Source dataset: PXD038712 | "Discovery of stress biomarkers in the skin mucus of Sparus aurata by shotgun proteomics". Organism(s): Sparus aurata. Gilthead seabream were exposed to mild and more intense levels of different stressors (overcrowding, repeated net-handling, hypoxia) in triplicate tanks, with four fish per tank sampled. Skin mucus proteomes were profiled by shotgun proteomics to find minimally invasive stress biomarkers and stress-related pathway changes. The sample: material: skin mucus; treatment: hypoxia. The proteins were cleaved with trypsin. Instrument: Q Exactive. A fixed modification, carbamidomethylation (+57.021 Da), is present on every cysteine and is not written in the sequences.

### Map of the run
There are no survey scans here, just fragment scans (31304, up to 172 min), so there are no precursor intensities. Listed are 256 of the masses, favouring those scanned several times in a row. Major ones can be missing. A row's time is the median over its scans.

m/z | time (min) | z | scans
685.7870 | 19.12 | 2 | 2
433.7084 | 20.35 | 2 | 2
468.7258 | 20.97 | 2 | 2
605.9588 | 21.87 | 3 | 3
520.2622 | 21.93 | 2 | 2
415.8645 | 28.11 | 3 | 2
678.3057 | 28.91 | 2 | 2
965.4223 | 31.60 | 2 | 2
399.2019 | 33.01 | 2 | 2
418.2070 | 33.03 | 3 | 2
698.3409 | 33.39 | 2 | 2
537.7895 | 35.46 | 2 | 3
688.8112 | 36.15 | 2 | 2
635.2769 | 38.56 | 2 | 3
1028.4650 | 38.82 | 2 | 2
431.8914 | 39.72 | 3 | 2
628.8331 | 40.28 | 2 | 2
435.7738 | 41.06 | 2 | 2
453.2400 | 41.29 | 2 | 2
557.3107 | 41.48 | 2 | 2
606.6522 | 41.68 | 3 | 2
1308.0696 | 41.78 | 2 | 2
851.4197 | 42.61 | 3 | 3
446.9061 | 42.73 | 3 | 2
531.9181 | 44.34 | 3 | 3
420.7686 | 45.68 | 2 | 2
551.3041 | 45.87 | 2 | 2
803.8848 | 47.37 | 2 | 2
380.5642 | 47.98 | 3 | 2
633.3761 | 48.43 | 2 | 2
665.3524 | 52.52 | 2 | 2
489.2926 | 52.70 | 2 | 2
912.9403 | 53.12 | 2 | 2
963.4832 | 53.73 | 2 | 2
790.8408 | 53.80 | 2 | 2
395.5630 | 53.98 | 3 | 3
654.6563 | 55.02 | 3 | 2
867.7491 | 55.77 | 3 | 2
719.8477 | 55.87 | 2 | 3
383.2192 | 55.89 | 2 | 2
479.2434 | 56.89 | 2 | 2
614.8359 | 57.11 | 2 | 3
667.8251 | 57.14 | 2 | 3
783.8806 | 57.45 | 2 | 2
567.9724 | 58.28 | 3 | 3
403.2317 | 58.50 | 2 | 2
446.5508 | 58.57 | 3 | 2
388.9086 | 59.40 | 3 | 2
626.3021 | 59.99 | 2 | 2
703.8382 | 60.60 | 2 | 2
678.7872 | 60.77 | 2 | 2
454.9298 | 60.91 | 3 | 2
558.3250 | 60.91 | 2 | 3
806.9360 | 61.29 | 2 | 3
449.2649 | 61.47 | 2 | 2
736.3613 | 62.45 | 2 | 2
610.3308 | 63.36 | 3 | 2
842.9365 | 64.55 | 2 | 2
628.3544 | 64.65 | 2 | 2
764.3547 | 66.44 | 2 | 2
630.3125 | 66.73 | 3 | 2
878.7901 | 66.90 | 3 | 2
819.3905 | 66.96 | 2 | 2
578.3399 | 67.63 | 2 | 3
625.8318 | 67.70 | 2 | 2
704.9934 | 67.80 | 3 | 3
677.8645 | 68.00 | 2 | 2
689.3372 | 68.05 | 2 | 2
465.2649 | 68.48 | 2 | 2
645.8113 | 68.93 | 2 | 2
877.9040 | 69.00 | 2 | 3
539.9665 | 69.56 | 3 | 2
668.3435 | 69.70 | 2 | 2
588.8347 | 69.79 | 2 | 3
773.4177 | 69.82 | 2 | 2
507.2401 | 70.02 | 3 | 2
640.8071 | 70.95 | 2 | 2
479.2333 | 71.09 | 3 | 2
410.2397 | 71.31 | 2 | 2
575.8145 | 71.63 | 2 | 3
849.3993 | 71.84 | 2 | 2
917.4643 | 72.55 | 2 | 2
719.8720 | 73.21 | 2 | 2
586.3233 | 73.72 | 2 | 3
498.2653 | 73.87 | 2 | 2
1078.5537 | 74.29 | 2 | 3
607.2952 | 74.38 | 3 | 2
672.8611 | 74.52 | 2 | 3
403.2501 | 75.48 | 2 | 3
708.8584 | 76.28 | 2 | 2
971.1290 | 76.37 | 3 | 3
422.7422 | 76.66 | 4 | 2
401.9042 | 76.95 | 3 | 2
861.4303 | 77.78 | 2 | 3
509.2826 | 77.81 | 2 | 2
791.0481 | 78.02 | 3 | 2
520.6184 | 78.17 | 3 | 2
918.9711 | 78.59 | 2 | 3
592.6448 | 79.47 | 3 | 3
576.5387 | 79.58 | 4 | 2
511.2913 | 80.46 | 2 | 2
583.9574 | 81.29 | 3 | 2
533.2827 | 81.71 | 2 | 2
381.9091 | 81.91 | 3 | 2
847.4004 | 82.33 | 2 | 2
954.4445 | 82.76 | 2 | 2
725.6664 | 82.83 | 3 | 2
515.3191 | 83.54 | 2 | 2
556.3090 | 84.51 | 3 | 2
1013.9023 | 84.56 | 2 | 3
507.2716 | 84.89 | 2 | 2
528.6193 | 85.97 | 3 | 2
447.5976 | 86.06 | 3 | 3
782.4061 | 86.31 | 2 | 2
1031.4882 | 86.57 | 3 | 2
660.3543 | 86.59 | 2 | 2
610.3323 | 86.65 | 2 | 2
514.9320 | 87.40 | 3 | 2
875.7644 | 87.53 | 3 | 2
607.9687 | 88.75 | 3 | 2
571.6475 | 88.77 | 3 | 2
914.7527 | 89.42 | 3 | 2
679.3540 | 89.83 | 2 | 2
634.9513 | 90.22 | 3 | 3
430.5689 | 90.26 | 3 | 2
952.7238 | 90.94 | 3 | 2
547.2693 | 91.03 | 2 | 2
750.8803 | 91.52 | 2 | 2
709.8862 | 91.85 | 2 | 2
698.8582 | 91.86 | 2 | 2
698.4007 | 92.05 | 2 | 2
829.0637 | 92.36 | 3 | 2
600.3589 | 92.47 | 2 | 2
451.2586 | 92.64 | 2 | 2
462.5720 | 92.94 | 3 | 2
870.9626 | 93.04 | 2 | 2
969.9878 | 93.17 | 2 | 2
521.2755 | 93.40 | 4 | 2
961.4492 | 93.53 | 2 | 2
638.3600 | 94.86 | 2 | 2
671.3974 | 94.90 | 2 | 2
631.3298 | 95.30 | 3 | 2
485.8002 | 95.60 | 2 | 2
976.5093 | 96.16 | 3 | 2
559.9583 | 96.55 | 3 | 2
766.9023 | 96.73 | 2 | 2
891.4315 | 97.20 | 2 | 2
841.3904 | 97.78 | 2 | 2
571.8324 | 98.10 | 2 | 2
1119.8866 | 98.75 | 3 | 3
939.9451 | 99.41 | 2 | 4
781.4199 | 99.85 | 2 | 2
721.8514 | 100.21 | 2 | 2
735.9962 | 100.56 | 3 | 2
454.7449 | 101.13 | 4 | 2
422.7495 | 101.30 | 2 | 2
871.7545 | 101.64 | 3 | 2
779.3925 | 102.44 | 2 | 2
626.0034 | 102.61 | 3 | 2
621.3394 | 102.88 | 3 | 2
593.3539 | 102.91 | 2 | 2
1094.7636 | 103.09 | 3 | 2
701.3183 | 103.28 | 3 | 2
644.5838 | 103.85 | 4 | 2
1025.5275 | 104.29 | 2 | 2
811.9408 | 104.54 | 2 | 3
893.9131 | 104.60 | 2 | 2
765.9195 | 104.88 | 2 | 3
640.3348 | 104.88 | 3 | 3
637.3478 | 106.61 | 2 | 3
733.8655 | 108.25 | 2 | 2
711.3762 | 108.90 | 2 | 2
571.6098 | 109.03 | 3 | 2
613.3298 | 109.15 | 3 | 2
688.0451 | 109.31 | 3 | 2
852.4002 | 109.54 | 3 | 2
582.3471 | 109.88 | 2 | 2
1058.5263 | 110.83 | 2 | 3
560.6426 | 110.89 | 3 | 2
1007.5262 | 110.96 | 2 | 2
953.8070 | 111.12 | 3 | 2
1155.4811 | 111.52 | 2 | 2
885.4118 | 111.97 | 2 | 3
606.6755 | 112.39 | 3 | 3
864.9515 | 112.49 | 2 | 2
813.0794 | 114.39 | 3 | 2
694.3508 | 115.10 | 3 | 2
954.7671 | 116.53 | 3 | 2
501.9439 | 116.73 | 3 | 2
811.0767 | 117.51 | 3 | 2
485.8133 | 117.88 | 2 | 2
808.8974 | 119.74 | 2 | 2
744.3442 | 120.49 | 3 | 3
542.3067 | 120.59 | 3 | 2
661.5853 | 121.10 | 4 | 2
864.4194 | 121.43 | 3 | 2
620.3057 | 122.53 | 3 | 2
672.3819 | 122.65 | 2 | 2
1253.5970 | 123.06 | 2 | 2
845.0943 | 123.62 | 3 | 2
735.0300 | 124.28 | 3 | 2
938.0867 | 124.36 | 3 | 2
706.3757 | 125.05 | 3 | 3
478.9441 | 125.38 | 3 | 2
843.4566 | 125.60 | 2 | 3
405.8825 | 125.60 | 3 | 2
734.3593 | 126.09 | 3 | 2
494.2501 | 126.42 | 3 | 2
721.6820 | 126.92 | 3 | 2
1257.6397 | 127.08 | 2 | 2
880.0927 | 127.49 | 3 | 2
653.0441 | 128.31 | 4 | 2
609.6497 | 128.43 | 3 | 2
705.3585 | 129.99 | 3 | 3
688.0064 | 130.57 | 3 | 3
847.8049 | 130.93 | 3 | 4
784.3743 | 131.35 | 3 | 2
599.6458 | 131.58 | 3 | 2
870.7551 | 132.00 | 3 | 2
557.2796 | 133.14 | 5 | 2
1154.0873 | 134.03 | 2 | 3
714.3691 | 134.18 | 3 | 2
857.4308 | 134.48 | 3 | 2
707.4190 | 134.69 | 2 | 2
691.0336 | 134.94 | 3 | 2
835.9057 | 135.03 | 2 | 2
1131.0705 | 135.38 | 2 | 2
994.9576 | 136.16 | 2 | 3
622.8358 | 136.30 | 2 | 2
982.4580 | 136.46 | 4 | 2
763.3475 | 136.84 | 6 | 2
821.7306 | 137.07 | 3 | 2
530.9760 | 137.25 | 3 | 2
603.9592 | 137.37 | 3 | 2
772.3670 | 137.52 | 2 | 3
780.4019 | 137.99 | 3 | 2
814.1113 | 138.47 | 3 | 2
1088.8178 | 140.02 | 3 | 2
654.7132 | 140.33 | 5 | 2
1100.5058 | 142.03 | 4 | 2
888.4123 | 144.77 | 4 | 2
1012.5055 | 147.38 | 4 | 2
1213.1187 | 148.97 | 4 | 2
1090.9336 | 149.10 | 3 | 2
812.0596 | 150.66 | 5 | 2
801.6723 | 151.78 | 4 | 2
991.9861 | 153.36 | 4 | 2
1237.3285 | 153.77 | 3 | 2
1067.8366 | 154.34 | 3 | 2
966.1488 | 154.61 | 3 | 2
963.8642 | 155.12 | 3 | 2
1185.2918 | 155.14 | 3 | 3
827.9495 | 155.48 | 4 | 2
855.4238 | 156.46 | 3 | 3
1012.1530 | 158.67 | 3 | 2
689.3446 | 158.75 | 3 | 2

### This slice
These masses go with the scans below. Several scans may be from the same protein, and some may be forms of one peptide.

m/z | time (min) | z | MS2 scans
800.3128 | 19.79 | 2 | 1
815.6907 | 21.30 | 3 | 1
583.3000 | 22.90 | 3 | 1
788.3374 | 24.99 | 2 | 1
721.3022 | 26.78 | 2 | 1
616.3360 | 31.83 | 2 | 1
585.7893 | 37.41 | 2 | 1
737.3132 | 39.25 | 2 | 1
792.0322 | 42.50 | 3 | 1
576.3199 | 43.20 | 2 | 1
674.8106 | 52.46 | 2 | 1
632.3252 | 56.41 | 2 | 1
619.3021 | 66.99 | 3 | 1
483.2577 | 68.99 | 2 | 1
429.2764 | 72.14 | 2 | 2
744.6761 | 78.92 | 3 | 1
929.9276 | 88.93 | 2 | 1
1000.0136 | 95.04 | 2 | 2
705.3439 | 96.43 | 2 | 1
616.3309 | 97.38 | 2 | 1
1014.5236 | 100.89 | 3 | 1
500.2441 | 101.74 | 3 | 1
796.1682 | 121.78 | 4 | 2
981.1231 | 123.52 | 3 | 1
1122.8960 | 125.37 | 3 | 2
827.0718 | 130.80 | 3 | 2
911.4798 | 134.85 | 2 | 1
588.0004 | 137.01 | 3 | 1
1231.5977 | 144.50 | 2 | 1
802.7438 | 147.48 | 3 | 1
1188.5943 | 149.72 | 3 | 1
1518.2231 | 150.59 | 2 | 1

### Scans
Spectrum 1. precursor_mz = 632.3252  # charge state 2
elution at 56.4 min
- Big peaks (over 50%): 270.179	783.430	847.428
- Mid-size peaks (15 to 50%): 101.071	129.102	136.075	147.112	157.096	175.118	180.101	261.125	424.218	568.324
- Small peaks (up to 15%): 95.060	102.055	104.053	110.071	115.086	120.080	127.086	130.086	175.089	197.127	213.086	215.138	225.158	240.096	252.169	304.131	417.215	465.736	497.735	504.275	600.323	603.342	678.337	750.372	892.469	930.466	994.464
Peak annotations: 847.428 y7+, 783.430 y7-CH4SO+, 270.179 b3+, 129.102 a2+, 424.218 y7++, 175.118 y1+, 261.125 internal LM[Oxidation], 157.096 b2+, 465.736 y8-CH4SO++, 600.323 p-CH4SO++, 930.466 y8-CH4SO+, 102.055 immonium E, 497.735 y8++, 417.215 b4+, 603.342 y5+, 252.169 b3-H2O+, 504.275 y4+, 994.464 y8+, 750.372 y6+, 104.053 immonium M
Call: GVLM[Oxidation]PM[Oxidation]VETVR 99%

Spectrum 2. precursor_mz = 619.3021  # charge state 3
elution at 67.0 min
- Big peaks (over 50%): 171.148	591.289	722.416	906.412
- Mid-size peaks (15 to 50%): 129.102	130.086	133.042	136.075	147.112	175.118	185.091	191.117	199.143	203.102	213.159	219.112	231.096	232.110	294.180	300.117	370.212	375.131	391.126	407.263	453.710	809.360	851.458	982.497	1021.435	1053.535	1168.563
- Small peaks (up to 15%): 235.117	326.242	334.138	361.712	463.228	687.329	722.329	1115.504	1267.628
Peak annotations: 171.148 a2+, 722.416 y6+, 1168.563 y10+, 199.143 b2+, 129.102 y1-H2O+, 147.112 y1+, 133.042 immonium C(cam), 391.126 internal TEC, 982.497 y8+, 851.458 y7+, 1053.535 y9+, 130.086 y1-NH3+, 375.131 internal CVD, 1267.628 y11+, 463.228 internal PHEV, 361.712 y6++
Call: VVTECVDAMEPHEVIK 99%
Likely also present: AFDPSMPSTMR, 2+, precursor 620.28. Ions: 175.118 y1+, 219.112 b2+, 334.138 b3+, 591.289 y5+, 722.329 y6+, 809.360 y7+, 906.412 y8+, 1021.435 y9+

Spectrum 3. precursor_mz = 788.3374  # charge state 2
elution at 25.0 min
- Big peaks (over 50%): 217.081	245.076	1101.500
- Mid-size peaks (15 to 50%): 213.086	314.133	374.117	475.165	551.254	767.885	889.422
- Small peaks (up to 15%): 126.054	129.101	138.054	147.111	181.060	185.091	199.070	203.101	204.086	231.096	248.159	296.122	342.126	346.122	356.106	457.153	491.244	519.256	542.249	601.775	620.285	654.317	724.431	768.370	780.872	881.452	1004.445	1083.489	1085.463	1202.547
Peak annotations: 1101.500 y10+, 245.076 b2+, 217.081 a2+, 374.117 b3+, 889.422 y8+, 213.086 internal PD, 314.133 internal TPD, 551.254 y10++, 475.165 b4+, 185.091 internal PD-CO, 231.096 internal ET, 491.244 y4+, 1083.489 y10-H2O+, 248.159 y2+, 1202.547 y11+, 1004.445 y9+, 203.101 internal ET-CO, 620.285 y5+, 147.111 y1+, 346.122 a3+, 356.106 b3-H2O+, 457.153 b4-H2O+, 129.101 y1-H2O+, 296.122 internal TPD-H2O, 601.775 y11++, 542.249 y10-H2O++
Call: DEETPDTPAENETK 99%

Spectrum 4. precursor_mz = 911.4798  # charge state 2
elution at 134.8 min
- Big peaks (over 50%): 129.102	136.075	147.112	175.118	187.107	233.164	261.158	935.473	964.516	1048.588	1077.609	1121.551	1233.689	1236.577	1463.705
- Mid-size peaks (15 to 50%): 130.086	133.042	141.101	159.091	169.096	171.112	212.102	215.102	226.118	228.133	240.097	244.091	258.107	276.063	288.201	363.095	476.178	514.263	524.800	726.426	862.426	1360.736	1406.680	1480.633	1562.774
Peak annotations: 136.075 immonium Y, 1233.689 y12+, 175.118 y1+, 964.516 y9+, 1077.609 y10+, 133.042 immonium C(cam), 476.178 b4+
Call: LSCDIGVISVQAALYGR 90%

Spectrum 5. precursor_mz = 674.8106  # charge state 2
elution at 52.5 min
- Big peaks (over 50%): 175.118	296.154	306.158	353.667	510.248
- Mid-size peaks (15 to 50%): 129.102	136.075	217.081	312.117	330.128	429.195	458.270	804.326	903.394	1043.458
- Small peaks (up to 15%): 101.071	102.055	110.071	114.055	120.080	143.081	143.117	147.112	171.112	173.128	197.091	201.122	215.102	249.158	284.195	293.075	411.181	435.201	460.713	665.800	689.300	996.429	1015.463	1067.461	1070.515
Peak annotations: 353.667 y5++, 510.248 y8++, 306.158 y2+, 175.118 y1+, 330.128 b3+, 903.394 y7-NH3+, 804.326 y6-NH3+, 312.117 b3-H2O+, 217.081 internal TD, 429.195 b4+, 1043.458 b9+, 114.055 b1+, 1015.463 a9+, 665.800 p-H2O++, 460.713 y7++, 215.102 b2+, 689.300 y5-NH3+, 102.055 immonium E, 411.181 y6++, 435.201 y3+, 197.091 b2-H2O+
Call: [Acetyl]-ATDVVDDREMR 99%

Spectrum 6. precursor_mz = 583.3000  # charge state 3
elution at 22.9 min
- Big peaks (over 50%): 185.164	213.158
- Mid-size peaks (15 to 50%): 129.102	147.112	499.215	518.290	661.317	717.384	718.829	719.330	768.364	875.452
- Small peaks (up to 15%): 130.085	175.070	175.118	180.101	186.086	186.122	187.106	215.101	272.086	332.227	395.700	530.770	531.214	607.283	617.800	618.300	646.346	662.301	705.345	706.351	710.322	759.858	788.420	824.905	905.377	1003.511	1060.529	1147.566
Peak annotations: 185.164 a2+, 213.158 b2+, 768.364 y16++, 875.452 y9+, 661.317 y14++, 129.102 y1-H2O+, 719.330 y15++ 13C, 718.829 y15++, 717.384 y7+, 518.290 y5+, 147.112 y1+, 1060.529 y11+, 332.227 y3+, 788.420 y8+, 1147.566 y12+, 618.300 y13++ 13C, 215.101 internal VD, 617.800 y13++, 187.106 internal VD-CO, 186.086 internal GQ, 646.346 y6+, 186.122 internal GK, 130.085 y1-NH3+, 759.858 y16-NH3++, 175.070 internal SS, 824.905 y17++, 710.322 y15-NH3++, 1003.511 y10+, 530.770 y11++
Call: VLVDSSSGQSAAQGEGKK 99%

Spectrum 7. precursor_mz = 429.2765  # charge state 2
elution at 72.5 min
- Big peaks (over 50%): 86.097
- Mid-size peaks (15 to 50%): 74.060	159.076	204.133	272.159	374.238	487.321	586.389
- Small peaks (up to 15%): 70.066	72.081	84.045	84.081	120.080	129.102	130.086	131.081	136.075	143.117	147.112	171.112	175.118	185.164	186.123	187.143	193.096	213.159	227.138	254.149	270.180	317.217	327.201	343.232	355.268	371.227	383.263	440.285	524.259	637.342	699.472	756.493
Peak annotations: 86.097 immonium L/I, 74.060 immonium T, 487.321 y4+, 374.238 y3+, 272.159 b3+, 586.389 y5+, 185.164 internal VL-CO, 72.081 immonium V, 129.102 y1-H2O+, 213.159 internal VL, 84.081 immonium K-NH3, 147.112 y1+, 254.149 b3-H2O+, 130.086 y1-NH3+, 371.227 b4+, 343.232 y6++, 440.285 internal VLNI, 327.201 internal VLN
Call: ATVVLNIK 80%

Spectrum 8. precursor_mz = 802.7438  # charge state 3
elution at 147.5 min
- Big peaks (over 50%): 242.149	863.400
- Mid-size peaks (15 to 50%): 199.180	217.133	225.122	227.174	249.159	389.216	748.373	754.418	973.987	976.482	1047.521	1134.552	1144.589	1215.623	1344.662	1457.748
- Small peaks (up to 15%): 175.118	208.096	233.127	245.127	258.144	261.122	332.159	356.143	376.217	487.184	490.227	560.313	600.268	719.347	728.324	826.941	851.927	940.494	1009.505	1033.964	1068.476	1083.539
Peak annotations: 242.149 b2+, 973.987 y17++, 389.216 b3+, 1144.589 y9+, 1215.623 y10+, 1344.662 y11+, 225.122 b2-NH3+, 217.133 internal PF-CO, 754.418 y6+, 1457.748 y12+, 940.494 y7+, 245.127 internal PF, 376.217 y3+, 332.159 internal PFS, 490.227 internal PFSSA, 1009.505 y18++, 258.144 y2-NH3+, 851.927 y15++
Call: LQFAPFSSALEAGFWHQLTQK 99%

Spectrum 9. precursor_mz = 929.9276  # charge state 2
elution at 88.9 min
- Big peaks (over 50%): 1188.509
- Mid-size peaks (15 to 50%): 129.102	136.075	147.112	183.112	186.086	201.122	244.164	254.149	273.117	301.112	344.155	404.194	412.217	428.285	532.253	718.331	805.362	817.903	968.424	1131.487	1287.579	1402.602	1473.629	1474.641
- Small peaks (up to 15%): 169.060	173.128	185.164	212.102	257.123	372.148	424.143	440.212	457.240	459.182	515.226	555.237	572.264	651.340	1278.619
Peak annotations: 1188.509 y9+, 404.194 y3+, 1402.602 y11+, 968.424 y7+, 805.362 y6+, 1287.579 y10+, 186.086 internal AN, 244.164 y2+, 718.331 y5+, 183.112 b2-H2O+, 532.253 y4+, 201.122 b2+, 254.149 b3-H2O+, 344.155 internal SANA, 273.117 internal SAN, 129.102 y1-H2O+, 147.112 y1+, 1131.487 y8+, 136.075 immonium Y, 1474.641 y12+ 13C, 301.112 internal NAD, 1473.629 y12+, 457.240 b5+, 173.128 a2+, 440.212 b5-NH3+, 555.237 b6-NH3+, 572.264 b6+, 515.226 y4-NH3+, 372.148 internal ANAD, 257.123 internal ANA
Call: LSANADVGYYSWQCPK 99%

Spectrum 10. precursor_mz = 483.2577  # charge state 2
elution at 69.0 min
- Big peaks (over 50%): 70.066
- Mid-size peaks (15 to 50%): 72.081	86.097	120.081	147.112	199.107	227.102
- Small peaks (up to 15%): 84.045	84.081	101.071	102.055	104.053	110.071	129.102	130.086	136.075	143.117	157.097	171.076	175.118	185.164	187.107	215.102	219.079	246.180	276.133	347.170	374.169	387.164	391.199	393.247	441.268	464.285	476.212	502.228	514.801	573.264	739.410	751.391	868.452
Peak annotations: 70.066 immonium P, 72.081 immonium V, 120.081 immonium F, 199.107 a2+, 147.112 y1+, 227.102 b2+, 129.102 y1-H2O+, 130.086 y1-NH3+, 84.081 immonium K-NH3, 739.410 y6+, 347.170 internal FQA, 246.180 y2+, 868.452 y7+, 276.133 internal FQ, 573.264 b5+, 393.247 y3+, 464.285 y4+, 101.071 immonium Q, 84.045 immonium E-H2O, 102.055 immonium E, 374.169 b3+, 502.228 b4+, 476.212 internal EFQA
Call: PEFQAFVK 99%

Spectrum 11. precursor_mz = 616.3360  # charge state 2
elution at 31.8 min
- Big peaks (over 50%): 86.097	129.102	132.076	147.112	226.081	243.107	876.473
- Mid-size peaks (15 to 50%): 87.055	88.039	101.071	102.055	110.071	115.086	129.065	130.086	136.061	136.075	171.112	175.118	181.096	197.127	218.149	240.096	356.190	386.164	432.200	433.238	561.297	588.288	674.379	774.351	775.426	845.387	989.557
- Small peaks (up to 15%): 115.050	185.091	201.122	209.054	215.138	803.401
Peak annotations: 243.107 b2+, 129.102 y1-H2O+, 86.097 immonium L/I, 876.473 y8+, 147.112 y1+, 226.081 b2-NH3+, 101.071 immonium Q, 130.086 y1-NH3+, 989.557 y9+, 87.055 a1+, 433.238 y4+, 775.426 y7+, 218.149 y2+, 356.190 b3+, 561.297 y5+, 674.379 y6+, 197.127 internal IT-H2O, 201.122 y2-NH3+, 215.138 internal IT
Call: NQITTLQSQAK 99%

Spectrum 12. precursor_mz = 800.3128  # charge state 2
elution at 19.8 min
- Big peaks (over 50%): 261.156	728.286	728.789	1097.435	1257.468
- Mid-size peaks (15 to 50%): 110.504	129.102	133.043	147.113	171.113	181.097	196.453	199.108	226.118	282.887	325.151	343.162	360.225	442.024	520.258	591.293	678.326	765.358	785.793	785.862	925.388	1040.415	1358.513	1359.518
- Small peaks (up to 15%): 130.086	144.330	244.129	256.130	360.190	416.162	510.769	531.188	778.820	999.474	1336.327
Peak annotations: 1097.435 y10+, 728.789 y13++ 13C, 728.286 y13++, 1257.468 y11+, 261.156 y2+, 520.258 y4+, 171.113 internal PT-CO, 129.102 y1-H2O+, 925.388 y8+, 199.108 internal PT, 325.151 b4-H2O+, 181.097 internal PT-H2O, 1040.415 y9+, 360.225 y3+, 765.358 y7+, 678.326 y6+, 133.043 immonium C(cam), 591.293 y5+, 147.113 y1+, 1359.518 y12+ 13C, 1358.513 y12+, 343.162 b4+, 256.130 internal GPT, 244.129 y2-NH3+, 531.188 internal PTCGD, 130.086 y1-NH3+, 416.162 internal GPTC
Call: SGPTCGDCSSACVNK 99%

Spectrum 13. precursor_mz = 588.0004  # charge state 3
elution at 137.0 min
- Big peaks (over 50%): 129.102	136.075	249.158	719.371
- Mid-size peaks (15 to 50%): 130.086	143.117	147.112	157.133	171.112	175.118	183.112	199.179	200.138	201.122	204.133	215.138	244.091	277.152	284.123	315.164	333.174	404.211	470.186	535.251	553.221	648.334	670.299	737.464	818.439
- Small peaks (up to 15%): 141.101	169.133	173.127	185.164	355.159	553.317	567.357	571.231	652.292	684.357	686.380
Peak annotations: 129.102 y1-H2O+, 147.112 y1+, 130.086 y1-NH3+, 737.464 y7+, 200.138 a2+, 567.357 y5+
Call: QVNELAQELAVHLGLK 60%
Likely also present: LYPADADTVVAIMAEGK, 3+, precursor 588.63. Ions: 204.133 y2+, 333.174 y3+, 404.211 y4+, 535.251 y5+, 648.334 y6+, 719.371 y7+, 818.439 y8+

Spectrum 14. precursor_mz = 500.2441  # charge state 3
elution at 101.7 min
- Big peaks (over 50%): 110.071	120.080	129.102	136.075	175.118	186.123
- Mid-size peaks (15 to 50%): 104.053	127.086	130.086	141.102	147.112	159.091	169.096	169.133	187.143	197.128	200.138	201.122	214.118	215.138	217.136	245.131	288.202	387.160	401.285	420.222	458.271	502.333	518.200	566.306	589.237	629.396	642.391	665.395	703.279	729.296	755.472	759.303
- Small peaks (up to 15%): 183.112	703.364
Peak annotations: 136.075 immonium Y, 175.118 y1+, 703.279 b6+, 502.333 y4+, 665.395 y5+, 104.053 immonium M, 401.285 y3+, 518.200 b4+, 288.202 y2+, 387.160 b3+, 589.237 b5+
Call: RDDMANMYTLLR 99%

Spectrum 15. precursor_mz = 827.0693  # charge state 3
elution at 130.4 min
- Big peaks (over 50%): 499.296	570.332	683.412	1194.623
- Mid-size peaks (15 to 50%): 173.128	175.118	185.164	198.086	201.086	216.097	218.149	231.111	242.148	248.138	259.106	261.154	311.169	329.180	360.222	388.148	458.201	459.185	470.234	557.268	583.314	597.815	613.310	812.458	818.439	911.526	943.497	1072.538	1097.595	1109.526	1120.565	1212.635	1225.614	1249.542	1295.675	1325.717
Peak annotations: 1194.623 y10+, 388.148 b3-NH3+, 459.185 b4-NH3+, 1295.675 y11+, 259.106 b2-NH3+, 557.268 b5-H2O+, 248.138 a2+, 597.815 y10++, 470.234 y4+, 218.149 y2+, 458.201 b4-H2O+, 583.314 y5+
Call: QFEAVYGNQFTPCQLLLDHAK 90%

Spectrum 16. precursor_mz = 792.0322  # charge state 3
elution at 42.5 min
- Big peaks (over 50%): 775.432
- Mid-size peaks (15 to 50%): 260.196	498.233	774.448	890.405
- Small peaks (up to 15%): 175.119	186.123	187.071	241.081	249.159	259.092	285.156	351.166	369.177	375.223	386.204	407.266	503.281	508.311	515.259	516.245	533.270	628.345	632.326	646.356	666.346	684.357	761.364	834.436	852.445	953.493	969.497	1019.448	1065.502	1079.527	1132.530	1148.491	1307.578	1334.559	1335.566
Peak annotations: 260.196 y2+, 890.405 y8+, 503.281 y5+, 1019.448 y9+, 761.364 y7+, 1148.491 y10+, 666.346 b6-H2O+, 632.326 y6+, 375.223 y3+, 1079.527 b11-H2O+, 1335.566 y12+ 13C, 852.445 b8+, 684.357 b6+, 834.436 b8-H2O+, 953.493 b9+, 1334.559 y12+
Call: ESIKPEPATSGEEEEEEGADIK 99%

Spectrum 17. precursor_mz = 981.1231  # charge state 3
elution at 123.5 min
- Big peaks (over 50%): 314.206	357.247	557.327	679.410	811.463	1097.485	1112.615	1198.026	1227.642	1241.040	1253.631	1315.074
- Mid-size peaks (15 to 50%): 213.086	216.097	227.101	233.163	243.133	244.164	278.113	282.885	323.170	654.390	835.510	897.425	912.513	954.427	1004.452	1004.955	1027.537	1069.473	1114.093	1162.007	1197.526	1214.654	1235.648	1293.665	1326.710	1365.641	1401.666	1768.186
Peak annotations: 314.206 b3+, 679.410 y6+, 1097.485 y18++, 357.247 y3+, 1227.642 y10+, 1112.615 y9+, 1198.026 y20++ 13C, 1241.040 y21++, 1004.955 y16++ 13C, 1326.710 y11+, 1162.007 y19++, 1197.526 y20++, 1004.452 y16++, 323.170 internal PPQ, 278.113 internal NY, 835.510 y7+
Call: SLLFSAEGETECCMVDNYRPPQPLK 99%

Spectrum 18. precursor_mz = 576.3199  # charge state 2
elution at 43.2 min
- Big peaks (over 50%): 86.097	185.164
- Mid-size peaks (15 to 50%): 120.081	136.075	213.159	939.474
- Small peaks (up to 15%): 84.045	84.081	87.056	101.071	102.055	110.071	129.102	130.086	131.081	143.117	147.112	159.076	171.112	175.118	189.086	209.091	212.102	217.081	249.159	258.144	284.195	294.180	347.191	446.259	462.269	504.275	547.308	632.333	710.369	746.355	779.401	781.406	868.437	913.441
Peak annotations: 86.097 immonium L/I, 185.164 a2+, 213.159 b2+, 939.474 y9+, 136.075 immonium Y, 129.102 y1-H2O+, 147.112 y1+, 84.081 immonium K-NH3, 868.437 y8+, 347.191 y3+, 102.055 immonium E, 710.369 y6+, 84.045 immonium E-H2O, 547.308 y5+, 781.406 y7+, 446.259 y4+, 159.076 internal AS, 171.112 internal VA, 130.086 y1-NH3+, 258.144 y2-H2O+, 131.081 internal AS-CO, 143.117 internal VA-CO, 284.195 b3+
Call: LVASAYTVAEK 99%

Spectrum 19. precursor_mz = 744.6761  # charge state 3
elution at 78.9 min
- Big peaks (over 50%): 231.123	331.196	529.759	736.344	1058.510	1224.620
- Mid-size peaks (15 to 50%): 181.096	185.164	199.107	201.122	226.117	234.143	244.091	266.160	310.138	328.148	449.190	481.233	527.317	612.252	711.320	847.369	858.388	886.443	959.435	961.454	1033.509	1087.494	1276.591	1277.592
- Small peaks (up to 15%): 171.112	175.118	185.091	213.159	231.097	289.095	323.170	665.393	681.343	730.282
Peak annotations: 529.759 y9++, 1058.510 y9+, 736.344 y6+, 961.454 y8+, 310.138 internal PTE-H2O, 481.233 y8++, 847.369 b8+, 328.148 internal PTE, 323.170 internal PPQ, 730.282 b7-H2O+, 231.097 b2+
Call: ETTEESAVPTEPPQPSEFEK 90%
Likely also present: LVNEFNNMPVPSK, 2+, precursor 744.88. Ions: 213.159 b2+, 234.143 y2+, 331.196 y3+, 527.317 y5+, 886.443 y8+, 1033.509 y9+, 1276.591 y11+

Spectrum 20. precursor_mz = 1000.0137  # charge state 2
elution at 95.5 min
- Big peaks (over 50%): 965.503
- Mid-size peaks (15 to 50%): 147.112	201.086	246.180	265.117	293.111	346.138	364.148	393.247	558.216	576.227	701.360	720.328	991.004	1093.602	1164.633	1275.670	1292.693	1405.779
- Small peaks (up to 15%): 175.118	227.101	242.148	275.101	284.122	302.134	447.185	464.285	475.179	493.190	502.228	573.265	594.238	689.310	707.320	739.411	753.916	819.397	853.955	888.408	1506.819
Against scan 10, the neutral mass is about 1033.51 Da heavier. The peaks in common include scan 10's y1+, y2+, y3+, y4+ and y6+.
Peak annotations: 965.503 y8+, 1164.633 y10+, 1093.602 y9+, 265.117 a2+, 147.112 y1+, 364.148 b3+, 576.227 b5-H2O+, 246.180 y2+, 1292.693 y11+, 201.086 internal AE, 293.111 b2+, 346.138 b3-H2O+, 1275.670 y11-NH3+, 1405.779 y12+, 393.247 y3+, 991.004 p-H2O++, 720.328 internal PEFQAF, 302.134 internal AET, 284.122 internal AET-H2O, 689.310 b6-H2O+, 707.320 b6+, 475.179 b4-H2O+, 464.285 y4+, 1506.819 y13+, 853.955 y15++, 493.190 b4+, 594.238 b5+, 739.411 y6+, 275.101 b2-H2O+, 753.916 y13++, 227.101 internal PE, 573.265 internal PEFQA, 888.408 b8-H2O+, 242.148 internal LQ, 502.228 internal PEFQ
Call: EYAETLQAKPEFQAFVK 99%

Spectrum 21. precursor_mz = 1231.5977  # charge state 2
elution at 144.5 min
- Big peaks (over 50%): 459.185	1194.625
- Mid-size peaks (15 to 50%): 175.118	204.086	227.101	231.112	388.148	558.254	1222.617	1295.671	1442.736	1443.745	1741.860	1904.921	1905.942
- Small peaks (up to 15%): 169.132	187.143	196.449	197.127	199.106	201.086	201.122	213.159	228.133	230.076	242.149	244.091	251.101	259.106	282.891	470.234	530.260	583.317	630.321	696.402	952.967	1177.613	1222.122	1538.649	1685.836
Compared with scan 15, the neutral mass is about 17.01 Da lighter. Shared peaks include that scan's y4+, y5+, y10+ and y11+.
Peak annotations: 459.185 b4+, 1194.625 y10+, 388.148 b3+, 558.254 b5+, 1295.671 y11+, 1443.745 y12+ 13C, 1442.736 y12+, 1741.860 y15+, 231.112 a2+, 1904.921 y16+, 242.149 internal QL, 259.106 b2+, 201.122 y2-NH3+, 201.086 internal EA, 696.402 y6+, 470.234 y4+, 583.317 y5+, 530.260 a5+, 199.106 internal TP, 952.967 y16++
Call: [Gln->pyro-Glu]-QFEAVYGNQFTPCQLLLDHAK 99%

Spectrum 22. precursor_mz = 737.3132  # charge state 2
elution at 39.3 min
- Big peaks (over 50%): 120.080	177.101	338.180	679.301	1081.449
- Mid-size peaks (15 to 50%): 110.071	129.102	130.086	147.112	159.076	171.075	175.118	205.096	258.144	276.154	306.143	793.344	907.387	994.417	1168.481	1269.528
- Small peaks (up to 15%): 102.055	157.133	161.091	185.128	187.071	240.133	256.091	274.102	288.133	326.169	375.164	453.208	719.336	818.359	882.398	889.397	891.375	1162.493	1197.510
Peak annotations: 338.180 y2+, 679.301 y5+, 177.101 a2+, 120.080 immonium F, 1081.449 y9+, 994.417 y8+, 1168.481 y10+, 205.096 b2+, 175.118 y1+, 793.344 y6+, 907.387 y7+, 1269.528 y11+, 306.143 b3+, 102.055 immonium E, 288.133 b3-H2O+, 453.208 y3+, 375.164 b4-H2O+
Call: GFTSSSNNPEDYR 99%

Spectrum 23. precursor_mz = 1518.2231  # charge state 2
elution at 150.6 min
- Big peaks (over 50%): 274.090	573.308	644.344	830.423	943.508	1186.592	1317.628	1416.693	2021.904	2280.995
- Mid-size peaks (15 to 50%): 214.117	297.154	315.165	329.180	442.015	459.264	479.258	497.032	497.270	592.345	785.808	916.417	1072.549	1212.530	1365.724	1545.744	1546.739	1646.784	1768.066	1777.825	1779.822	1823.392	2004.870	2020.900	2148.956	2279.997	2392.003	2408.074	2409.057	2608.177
Peak annotations: 830.423 y7+, 1317.628 y11+, 644.344 y6+, 943.508 y8+, 2021.904 y17+ 13C, 2280.995 y19+ 13C, 1186.592 y10+, 1416.693 y12+, 573.308 y5+, 315.165 b3+, 1777.825 y15+, 2020.900 y17+, 2148.956 y18+, 2409.057 y20+ 13C, 497.270 b5-H2O+, 2279.997 y19+, 1646.784 y14+, 1072.549 y9+, 1546.739 y13+ 13C, 459.264 y4+, 1545.744 y13+, 2408.074 y20+, 2608.177 y22+, 297.154 b3-H2O+, 214.117 b2+, 329.180 internal NTL
Call: VNTLSIQMQNEMTEVMNELWANNAVR 99%

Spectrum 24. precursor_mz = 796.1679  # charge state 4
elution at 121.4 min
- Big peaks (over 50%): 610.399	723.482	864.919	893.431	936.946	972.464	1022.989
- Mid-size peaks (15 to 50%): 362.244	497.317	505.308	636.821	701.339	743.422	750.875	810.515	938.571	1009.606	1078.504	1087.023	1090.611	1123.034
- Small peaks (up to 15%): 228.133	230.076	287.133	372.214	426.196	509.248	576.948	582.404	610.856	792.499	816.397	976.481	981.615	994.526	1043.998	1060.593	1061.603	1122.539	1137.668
Peak annotations: 936.946 y18++, 723.482 b6+, 864.919 y16++, 893.431 y17++, 972.464 y19++, 1022.989 y20++, 610.399 b5+, 743.422 y7+, 938.571 b8+, 1009.606 b9+, 750.875 y14++, 810.515 b7+, 701.339 y13++, 497.317 b4+, 1123.034 y22++ 13C, 1087.023 y21++, 1078.504 y21-NH3++, 636.821 y12++, 505.308 b9++, 362.244 b6++, 610.856 b11-H2O++, 1137.668 b10+, 576.948 y16+++, 372.214 y7++, 792.499 b7-H2O+, 816.397 y15++, 582.404 a5+, 1122.539 y22++, 981.615 a9+, 228.133 internal LN, 287.133 internal SQA
Call: RLLNLLSQAQTASGPMVEQASQDGRGQAVR 99%

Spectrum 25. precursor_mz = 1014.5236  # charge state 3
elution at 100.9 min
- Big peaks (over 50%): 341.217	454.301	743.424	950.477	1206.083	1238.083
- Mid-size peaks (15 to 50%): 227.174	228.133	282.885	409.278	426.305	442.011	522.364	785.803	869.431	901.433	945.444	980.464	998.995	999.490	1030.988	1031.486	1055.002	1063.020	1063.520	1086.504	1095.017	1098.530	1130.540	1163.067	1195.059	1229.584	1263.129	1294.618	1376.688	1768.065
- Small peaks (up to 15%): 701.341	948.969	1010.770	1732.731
Peak annotations: 341.217 b3+, 1238.083 y24++, 743.424 y7+, 1206.083 y24-CH4SO++, 454.301 b4+, 1130.540 y22++, 1031.486 y20++ 13C, 227.174 b2+, 426.305 a4+, 228.133 internal LN, 1063.520 y21-CH4SO++ 13C, 999.490 y20-CH4SO++ 13C, 1095.017 y21++, 1294.618 y25++, 980.464 y19++, 1098.530 y22-CH4SO++, 901.433 y17++, 1030.988 y20++, 1086.504 y21-NH3++, 869.431 y17-CH4SO++, 998.995 y20-CH4SO++, 1063.020 y21-CH4SO++, 701.341 y13++
Call: LLNLLSQAQTASGPM[Oxidation]VEQASQDGRGQAVR 90%

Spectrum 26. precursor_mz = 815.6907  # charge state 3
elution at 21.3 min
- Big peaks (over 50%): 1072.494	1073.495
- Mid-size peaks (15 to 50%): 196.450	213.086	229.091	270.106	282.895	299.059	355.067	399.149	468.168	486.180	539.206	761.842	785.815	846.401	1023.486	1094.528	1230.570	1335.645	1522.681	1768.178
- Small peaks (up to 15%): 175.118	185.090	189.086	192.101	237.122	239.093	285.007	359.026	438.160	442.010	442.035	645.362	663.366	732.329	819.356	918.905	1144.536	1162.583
Peak annotations: 761.842 y15++, 1023.486 y10+, 1094.528 y11+, 1522.681 y15+, 918.905 y18++, 237.122 a2+, 819.356 y16++, 663.366 y6+, 645.362 y6-H2O+
Call: YTDTQAQDPDSEAGSSETEASKK 90%

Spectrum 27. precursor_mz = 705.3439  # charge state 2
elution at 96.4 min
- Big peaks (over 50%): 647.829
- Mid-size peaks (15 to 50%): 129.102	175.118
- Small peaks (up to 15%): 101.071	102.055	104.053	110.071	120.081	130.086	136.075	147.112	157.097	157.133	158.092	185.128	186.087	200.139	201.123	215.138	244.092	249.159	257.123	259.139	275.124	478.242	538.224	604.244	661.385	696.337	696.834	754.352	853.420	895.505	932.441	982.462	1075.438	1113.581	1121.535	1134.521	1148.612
Peak annotations: 647.829 y11++, 129.102 internal GV-CO, 175.118 y1+, 120.081 immonium F, 696.834 p-NH3++, 478.242 y4+, 932.441 b8+, 982.462 y8+, 754.352 y6+, 853.420 y7+, 102.055 immonium E, 104.053 immonium M, 259.139 y2-NH3+, 157.097 internal GV, 696.337 p-H2O++, 1121.535 y9-NH3+, 1134.521 b10+, 158.092 y1-NH3+
Call: DGVREVFEMATR 99%

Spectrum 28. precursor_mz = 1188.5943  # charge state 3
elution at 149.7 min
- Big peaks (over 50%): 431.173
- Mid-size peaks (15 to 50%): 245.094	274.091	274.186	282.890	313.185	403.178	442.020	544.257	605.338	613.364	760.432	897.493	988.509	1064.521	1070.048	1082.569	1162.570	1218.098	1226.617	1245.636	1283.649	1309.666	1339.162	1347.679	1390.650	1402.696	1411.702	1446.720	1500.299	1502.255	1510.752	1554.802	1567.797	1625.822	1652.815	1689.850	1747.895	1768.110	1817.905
Peak annotations: 431.173 b3+, 613.364 y5+, 544.257 b4+, 1446.720 y25++, 1510.752 y26++, 1502.255 y26-NH3++, 1245.636 y10+, 760.432 y6+, 403.178 a3+, 1162.570 y20++, 1226.617 y21++, 897.493 y7+, 1218.098 y21-NH3++, 1082.569 y9+, 274.186 y2+, 313.185 internal IQA, 245.094 b2+
Call: [Acetyl]-AMWIQAQQLQGEALHQMQALYGQHFPIEVR 90%

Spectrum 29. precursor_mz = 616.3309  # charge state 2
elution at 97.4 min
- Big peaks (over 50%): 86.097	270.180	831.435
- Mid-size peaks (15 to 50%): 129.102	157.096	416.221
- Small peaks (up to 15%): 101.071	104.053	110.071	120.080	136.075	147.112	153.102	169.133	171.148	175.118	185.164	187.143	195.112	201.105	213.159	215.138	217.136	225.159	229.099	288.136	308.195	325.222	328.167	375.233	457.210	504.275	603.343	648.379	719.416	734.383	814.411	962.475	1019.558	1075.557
Relative to scan 1, this peptide measures about 31.99 Da lighter. Shared peaks include scan 1's b2+, b3+, y1+, y4+ and y5+. Moved by the same mass: that scan's y8+ to 962.475.
Peak annotations: 831.435 y7+, 86.097 immonium L/I, 270.180 b3+, 157.096 b2+, 416.221 y7++, 129.102 a2+, 962.475 y8+, 603.343 y5+, 734.383 y6+, 175.118 y1+, 229.099 internal MP, 104.053 immonium M, 201.105 internal MP-CO, 185.164 internal VL-CO, 375.233 y3+, 504.275 y4+, 1075.557 y9+, 328.167 internal PMV, 814.411 y7-NH3+, 213.159 internal VL, 457.210 internal PMVE
Call: GVLMPMVETVR 99%

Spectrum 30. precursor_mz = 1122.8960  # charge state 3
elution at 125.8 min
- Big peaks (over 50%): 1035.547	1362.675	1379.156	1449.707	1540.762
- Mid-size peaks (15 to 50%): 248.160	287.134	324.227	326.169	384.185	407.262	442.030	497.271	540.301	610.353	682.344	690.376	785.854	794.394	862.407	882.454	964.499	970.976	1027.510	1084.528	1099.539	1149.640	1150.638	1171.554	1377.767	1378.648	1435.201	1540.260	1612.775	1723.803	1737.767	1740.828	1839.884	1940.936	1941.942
Peak annotations: 1362.675 y12+, 1035.547 y9+, 1449.707 y13+, 1540.762 y28++ 13C, 1379.156 y25++ 13C, 1612.775 y14+, 287.134 b3+, 610.353 b6+, 1740.828 y15+, 324.227 internal PLI, 1941.942 y17+ 13C, 1723.803 y15-NH3+, 1540.260 y28++, 497.271 b5+, 1435.201 y26++, 1378.648 y25++, 970.976 y17++, 1940.936 y17+, 964.499 y8+, 794.394 y6+, 862.407 y15-NH3++, 1099.539 y20++, 540.301 internal PLITD, 1839.884 y16+, 384.185 b4+
Call: SAQPLITDNLDGTVTVQYSPTEAGLHEMHIK isolated at M+1 90%

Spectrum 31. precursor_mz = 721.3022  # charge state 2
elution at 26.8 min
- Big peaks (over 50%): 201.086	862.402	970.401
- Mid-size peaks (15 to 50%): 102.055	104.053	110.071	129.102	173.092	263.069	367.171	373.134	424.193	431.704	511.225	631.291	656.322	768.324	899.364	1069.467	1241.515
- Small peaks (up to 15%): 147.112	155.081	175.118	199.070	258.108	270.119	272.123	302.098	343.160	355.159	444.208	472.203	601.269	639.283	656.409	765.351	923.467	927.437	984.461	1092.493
Peak annotations: 970.401 y9+, 201.086 b2+, 373.134 b4+, 173.092 a2+, 899.364 y8+, 768.324 y7+, 511.225 y5+, 424.193 y4+, 102.055 immonium E, 1241.515 y12+, 1069.467 y10+, 104.053 immonium M, 110.071 immonium H, 367.171 y3+, 270.119 y2+, 272.123 internal GDV, 302.098 internal EGD, 444.208 a5+, 258.108 b3+, 472.203 b5+, 639.283 y6+, 343.160 internal GDVA, 155.081 internal GP
Call: AEGDVAMEQSGPHN 99%

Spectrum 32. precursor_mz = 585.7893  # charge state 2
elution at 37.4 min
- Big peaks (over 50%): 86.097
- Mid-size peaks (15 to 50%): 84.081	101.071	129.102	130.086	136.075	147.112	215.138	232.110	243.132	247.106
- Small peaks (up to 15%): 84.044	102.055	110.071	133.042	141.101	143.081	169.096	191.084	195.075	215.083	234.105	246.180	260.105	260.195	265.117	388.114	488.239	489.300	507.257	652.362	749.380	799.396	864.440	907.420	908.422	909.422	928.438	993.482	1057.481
Peak annotations: 86.097 immonium L/I, 215.138 a2+, 147.112 y1+, 243.132 b2+, 136.075 immonium Y, 129.102 y1-H2O+, 84.081 immonium K-NH3, 101.071 immonium Q, 130.086 y1-NH3+, 247.106 internal YT-H2O, 84.044 immonium E-H2O, 489.300 y4+, 652.362 y5+, 864.440 y7-CH4SO+, 928.438 y7+, 265.117 internal YT, 102.055 immonium E, 1057.481 y8+, 260.195 y2+, 799.396 y6+, 993.482 y8-CH4SO+
Call: IEEM[Oxidation]YTQIK 99%

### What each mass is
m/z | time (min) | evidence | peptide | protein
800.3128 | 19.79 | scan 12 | SGPTCGDCSSACVNK | CRISP3
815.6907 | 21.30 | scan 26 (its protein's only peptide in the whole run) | YTDTQAQDPDSEAGSSETEASKK | P2RX1 (rests on one peptide)
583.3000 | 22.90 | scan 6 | VLVDSSSGQSAAQGEGKK | CPSF1
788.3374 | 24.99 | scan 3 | DEETPDTPAENETK | Uncharacterized protein (A0A671X5H1)
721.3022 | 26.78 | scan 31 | AEGDVAMEQSGPHN | plin3
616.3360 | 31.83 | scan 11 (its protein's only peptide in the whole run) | NQITTLQSQAK | SMG7 (rests on one peptide)
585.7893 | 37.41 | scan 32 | IEEM[Oxidation]YTQIK | apoa1
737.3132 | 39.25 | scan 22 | GFTSSSNNPEDYR | Signal transducer and activator of transcription (A0A671V3S9)
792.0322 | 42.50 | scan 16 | ESIKPEPATSGEEEEEEGADIK | Uncharacterized protein (A0A671X5H1)
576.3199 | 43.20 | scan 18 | LVASAYTVAEK | BPNT1
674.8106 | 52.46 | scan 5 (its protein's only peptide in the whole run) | [Acetyl]-ATDVVDDREMR | MCM3 (rests on one peptide)
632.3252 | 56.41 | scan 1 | GVLM[Oxidation]PM[Oxidation]VETVR | a variant or close relative of apoa1
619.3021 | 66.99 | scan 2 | VVTECVDAMEPHEVIK | BPNT1
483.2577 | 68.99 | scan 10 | PEFQAFVK | apoa2
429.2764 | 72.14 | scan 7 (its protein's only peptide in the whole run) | ATVVLNIK (uncertain) | PCDH7, if the peptide is right (rests on one peptide)
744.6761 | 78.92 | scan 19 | ETTEESAVPTEPPQPSEFEK | PRPF39
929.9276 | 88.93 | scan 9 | LSANADVGYYSWQCPK | stard14
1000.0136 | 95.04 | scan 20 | EYAETLQAKPEFQAFVK | apoa2
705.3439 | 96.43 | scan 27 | DGVREVFEMATR | Ras homolog gene family, member Ab (A0A671YL65)
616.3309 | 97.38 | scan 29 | GVLMPMVETVR | a variant or close relative of apoa1
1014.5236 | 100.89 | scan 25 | LLNLLSQAQTASGPM[Oxidation]VEQASQDGRGQAVR | apoa2
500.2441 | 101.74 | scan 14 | RDDMANMYTLLR | CUL2
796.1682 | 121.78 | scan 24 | RLLNLLSQAQTASGPMVEQASQDGRGQAVR | apoa2
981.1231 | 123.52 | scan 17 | SLLFSAEGETECCMVDNYRPPQPLK | Carbonic anhydrase (A0A671WE83)
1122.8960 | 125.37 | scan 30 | SAQPLITDNLDGTVTVQYSPTEAGLHEMHIK isolated at M+1 | FLNB
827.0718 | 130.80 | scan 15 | QFEAVYGNQFTPCQLLLDHAK | HADHA
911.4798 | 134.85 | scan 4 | LSCDIGVISVQAALYGR | SUEL-type lectin domain-containing protein (A0A671TZP2)
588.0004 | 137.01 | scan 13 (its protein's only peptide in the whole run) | QVNELAQELAVHLGLK (uncertain) | ZC3H7B, if the peptide is right (rests on one peptide)
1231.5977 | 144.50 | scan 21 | [Gln->pyro-Glu]-QFEAVYGNQFTPCQLLLDHAK | HADHA
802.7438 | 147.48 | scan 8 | LQFAPFSSALEAGFWHQLTQK | ATG7
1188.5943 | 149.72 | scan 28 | [Acetyl]-AMWIQAQQLQGEALHQMQALYGQHFPIEVR | Signal transducer and activator of transcription (A0A671V3S9)
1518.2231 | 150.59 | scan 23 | VNTLSIQMQNEMTEVMNELWANNAVR | HADHA

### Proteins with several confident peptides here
- Scans 1, 29 and 32: 2 peptides of Apolipoprotein A-I (apoa1, O42175) or of its close relatives.
- Scans 2 and 18: 2 peptides of 3'(2'),5'-bisphosphate nucleotidase 1 (BPNT1, A0A671XM87). These scans cover residues 11-21 and 230-245 of its 337 residues.
- Scans 3 and 16: 2 peptides of Uncharacterized protein (LOC115573300, A0A671X5H1). These scans cover residues 75-96 and 435-448 of its 728 residues.
- Scans 10, 20, 24 and 25: 4 peptides of Apolipoprotein A-II (apoa2, A0A671WM58). These scans cover residues 76-122 of its 176 residues.
- Scans 15, 21 and 23: 2 peptides of Trifunctional enzyme subunit alpha, mitochondrial (HADHA, A0A671Z208). These scans cover residues 61-86 and 735-755 of its 763 residues.
- Scans 22 and 28: 2 peptides of Signal transducer and activator of transcription (LOC115571114, A0A671V3S9). These scans cover residues 2-31 and 540-552 of its 788 residues.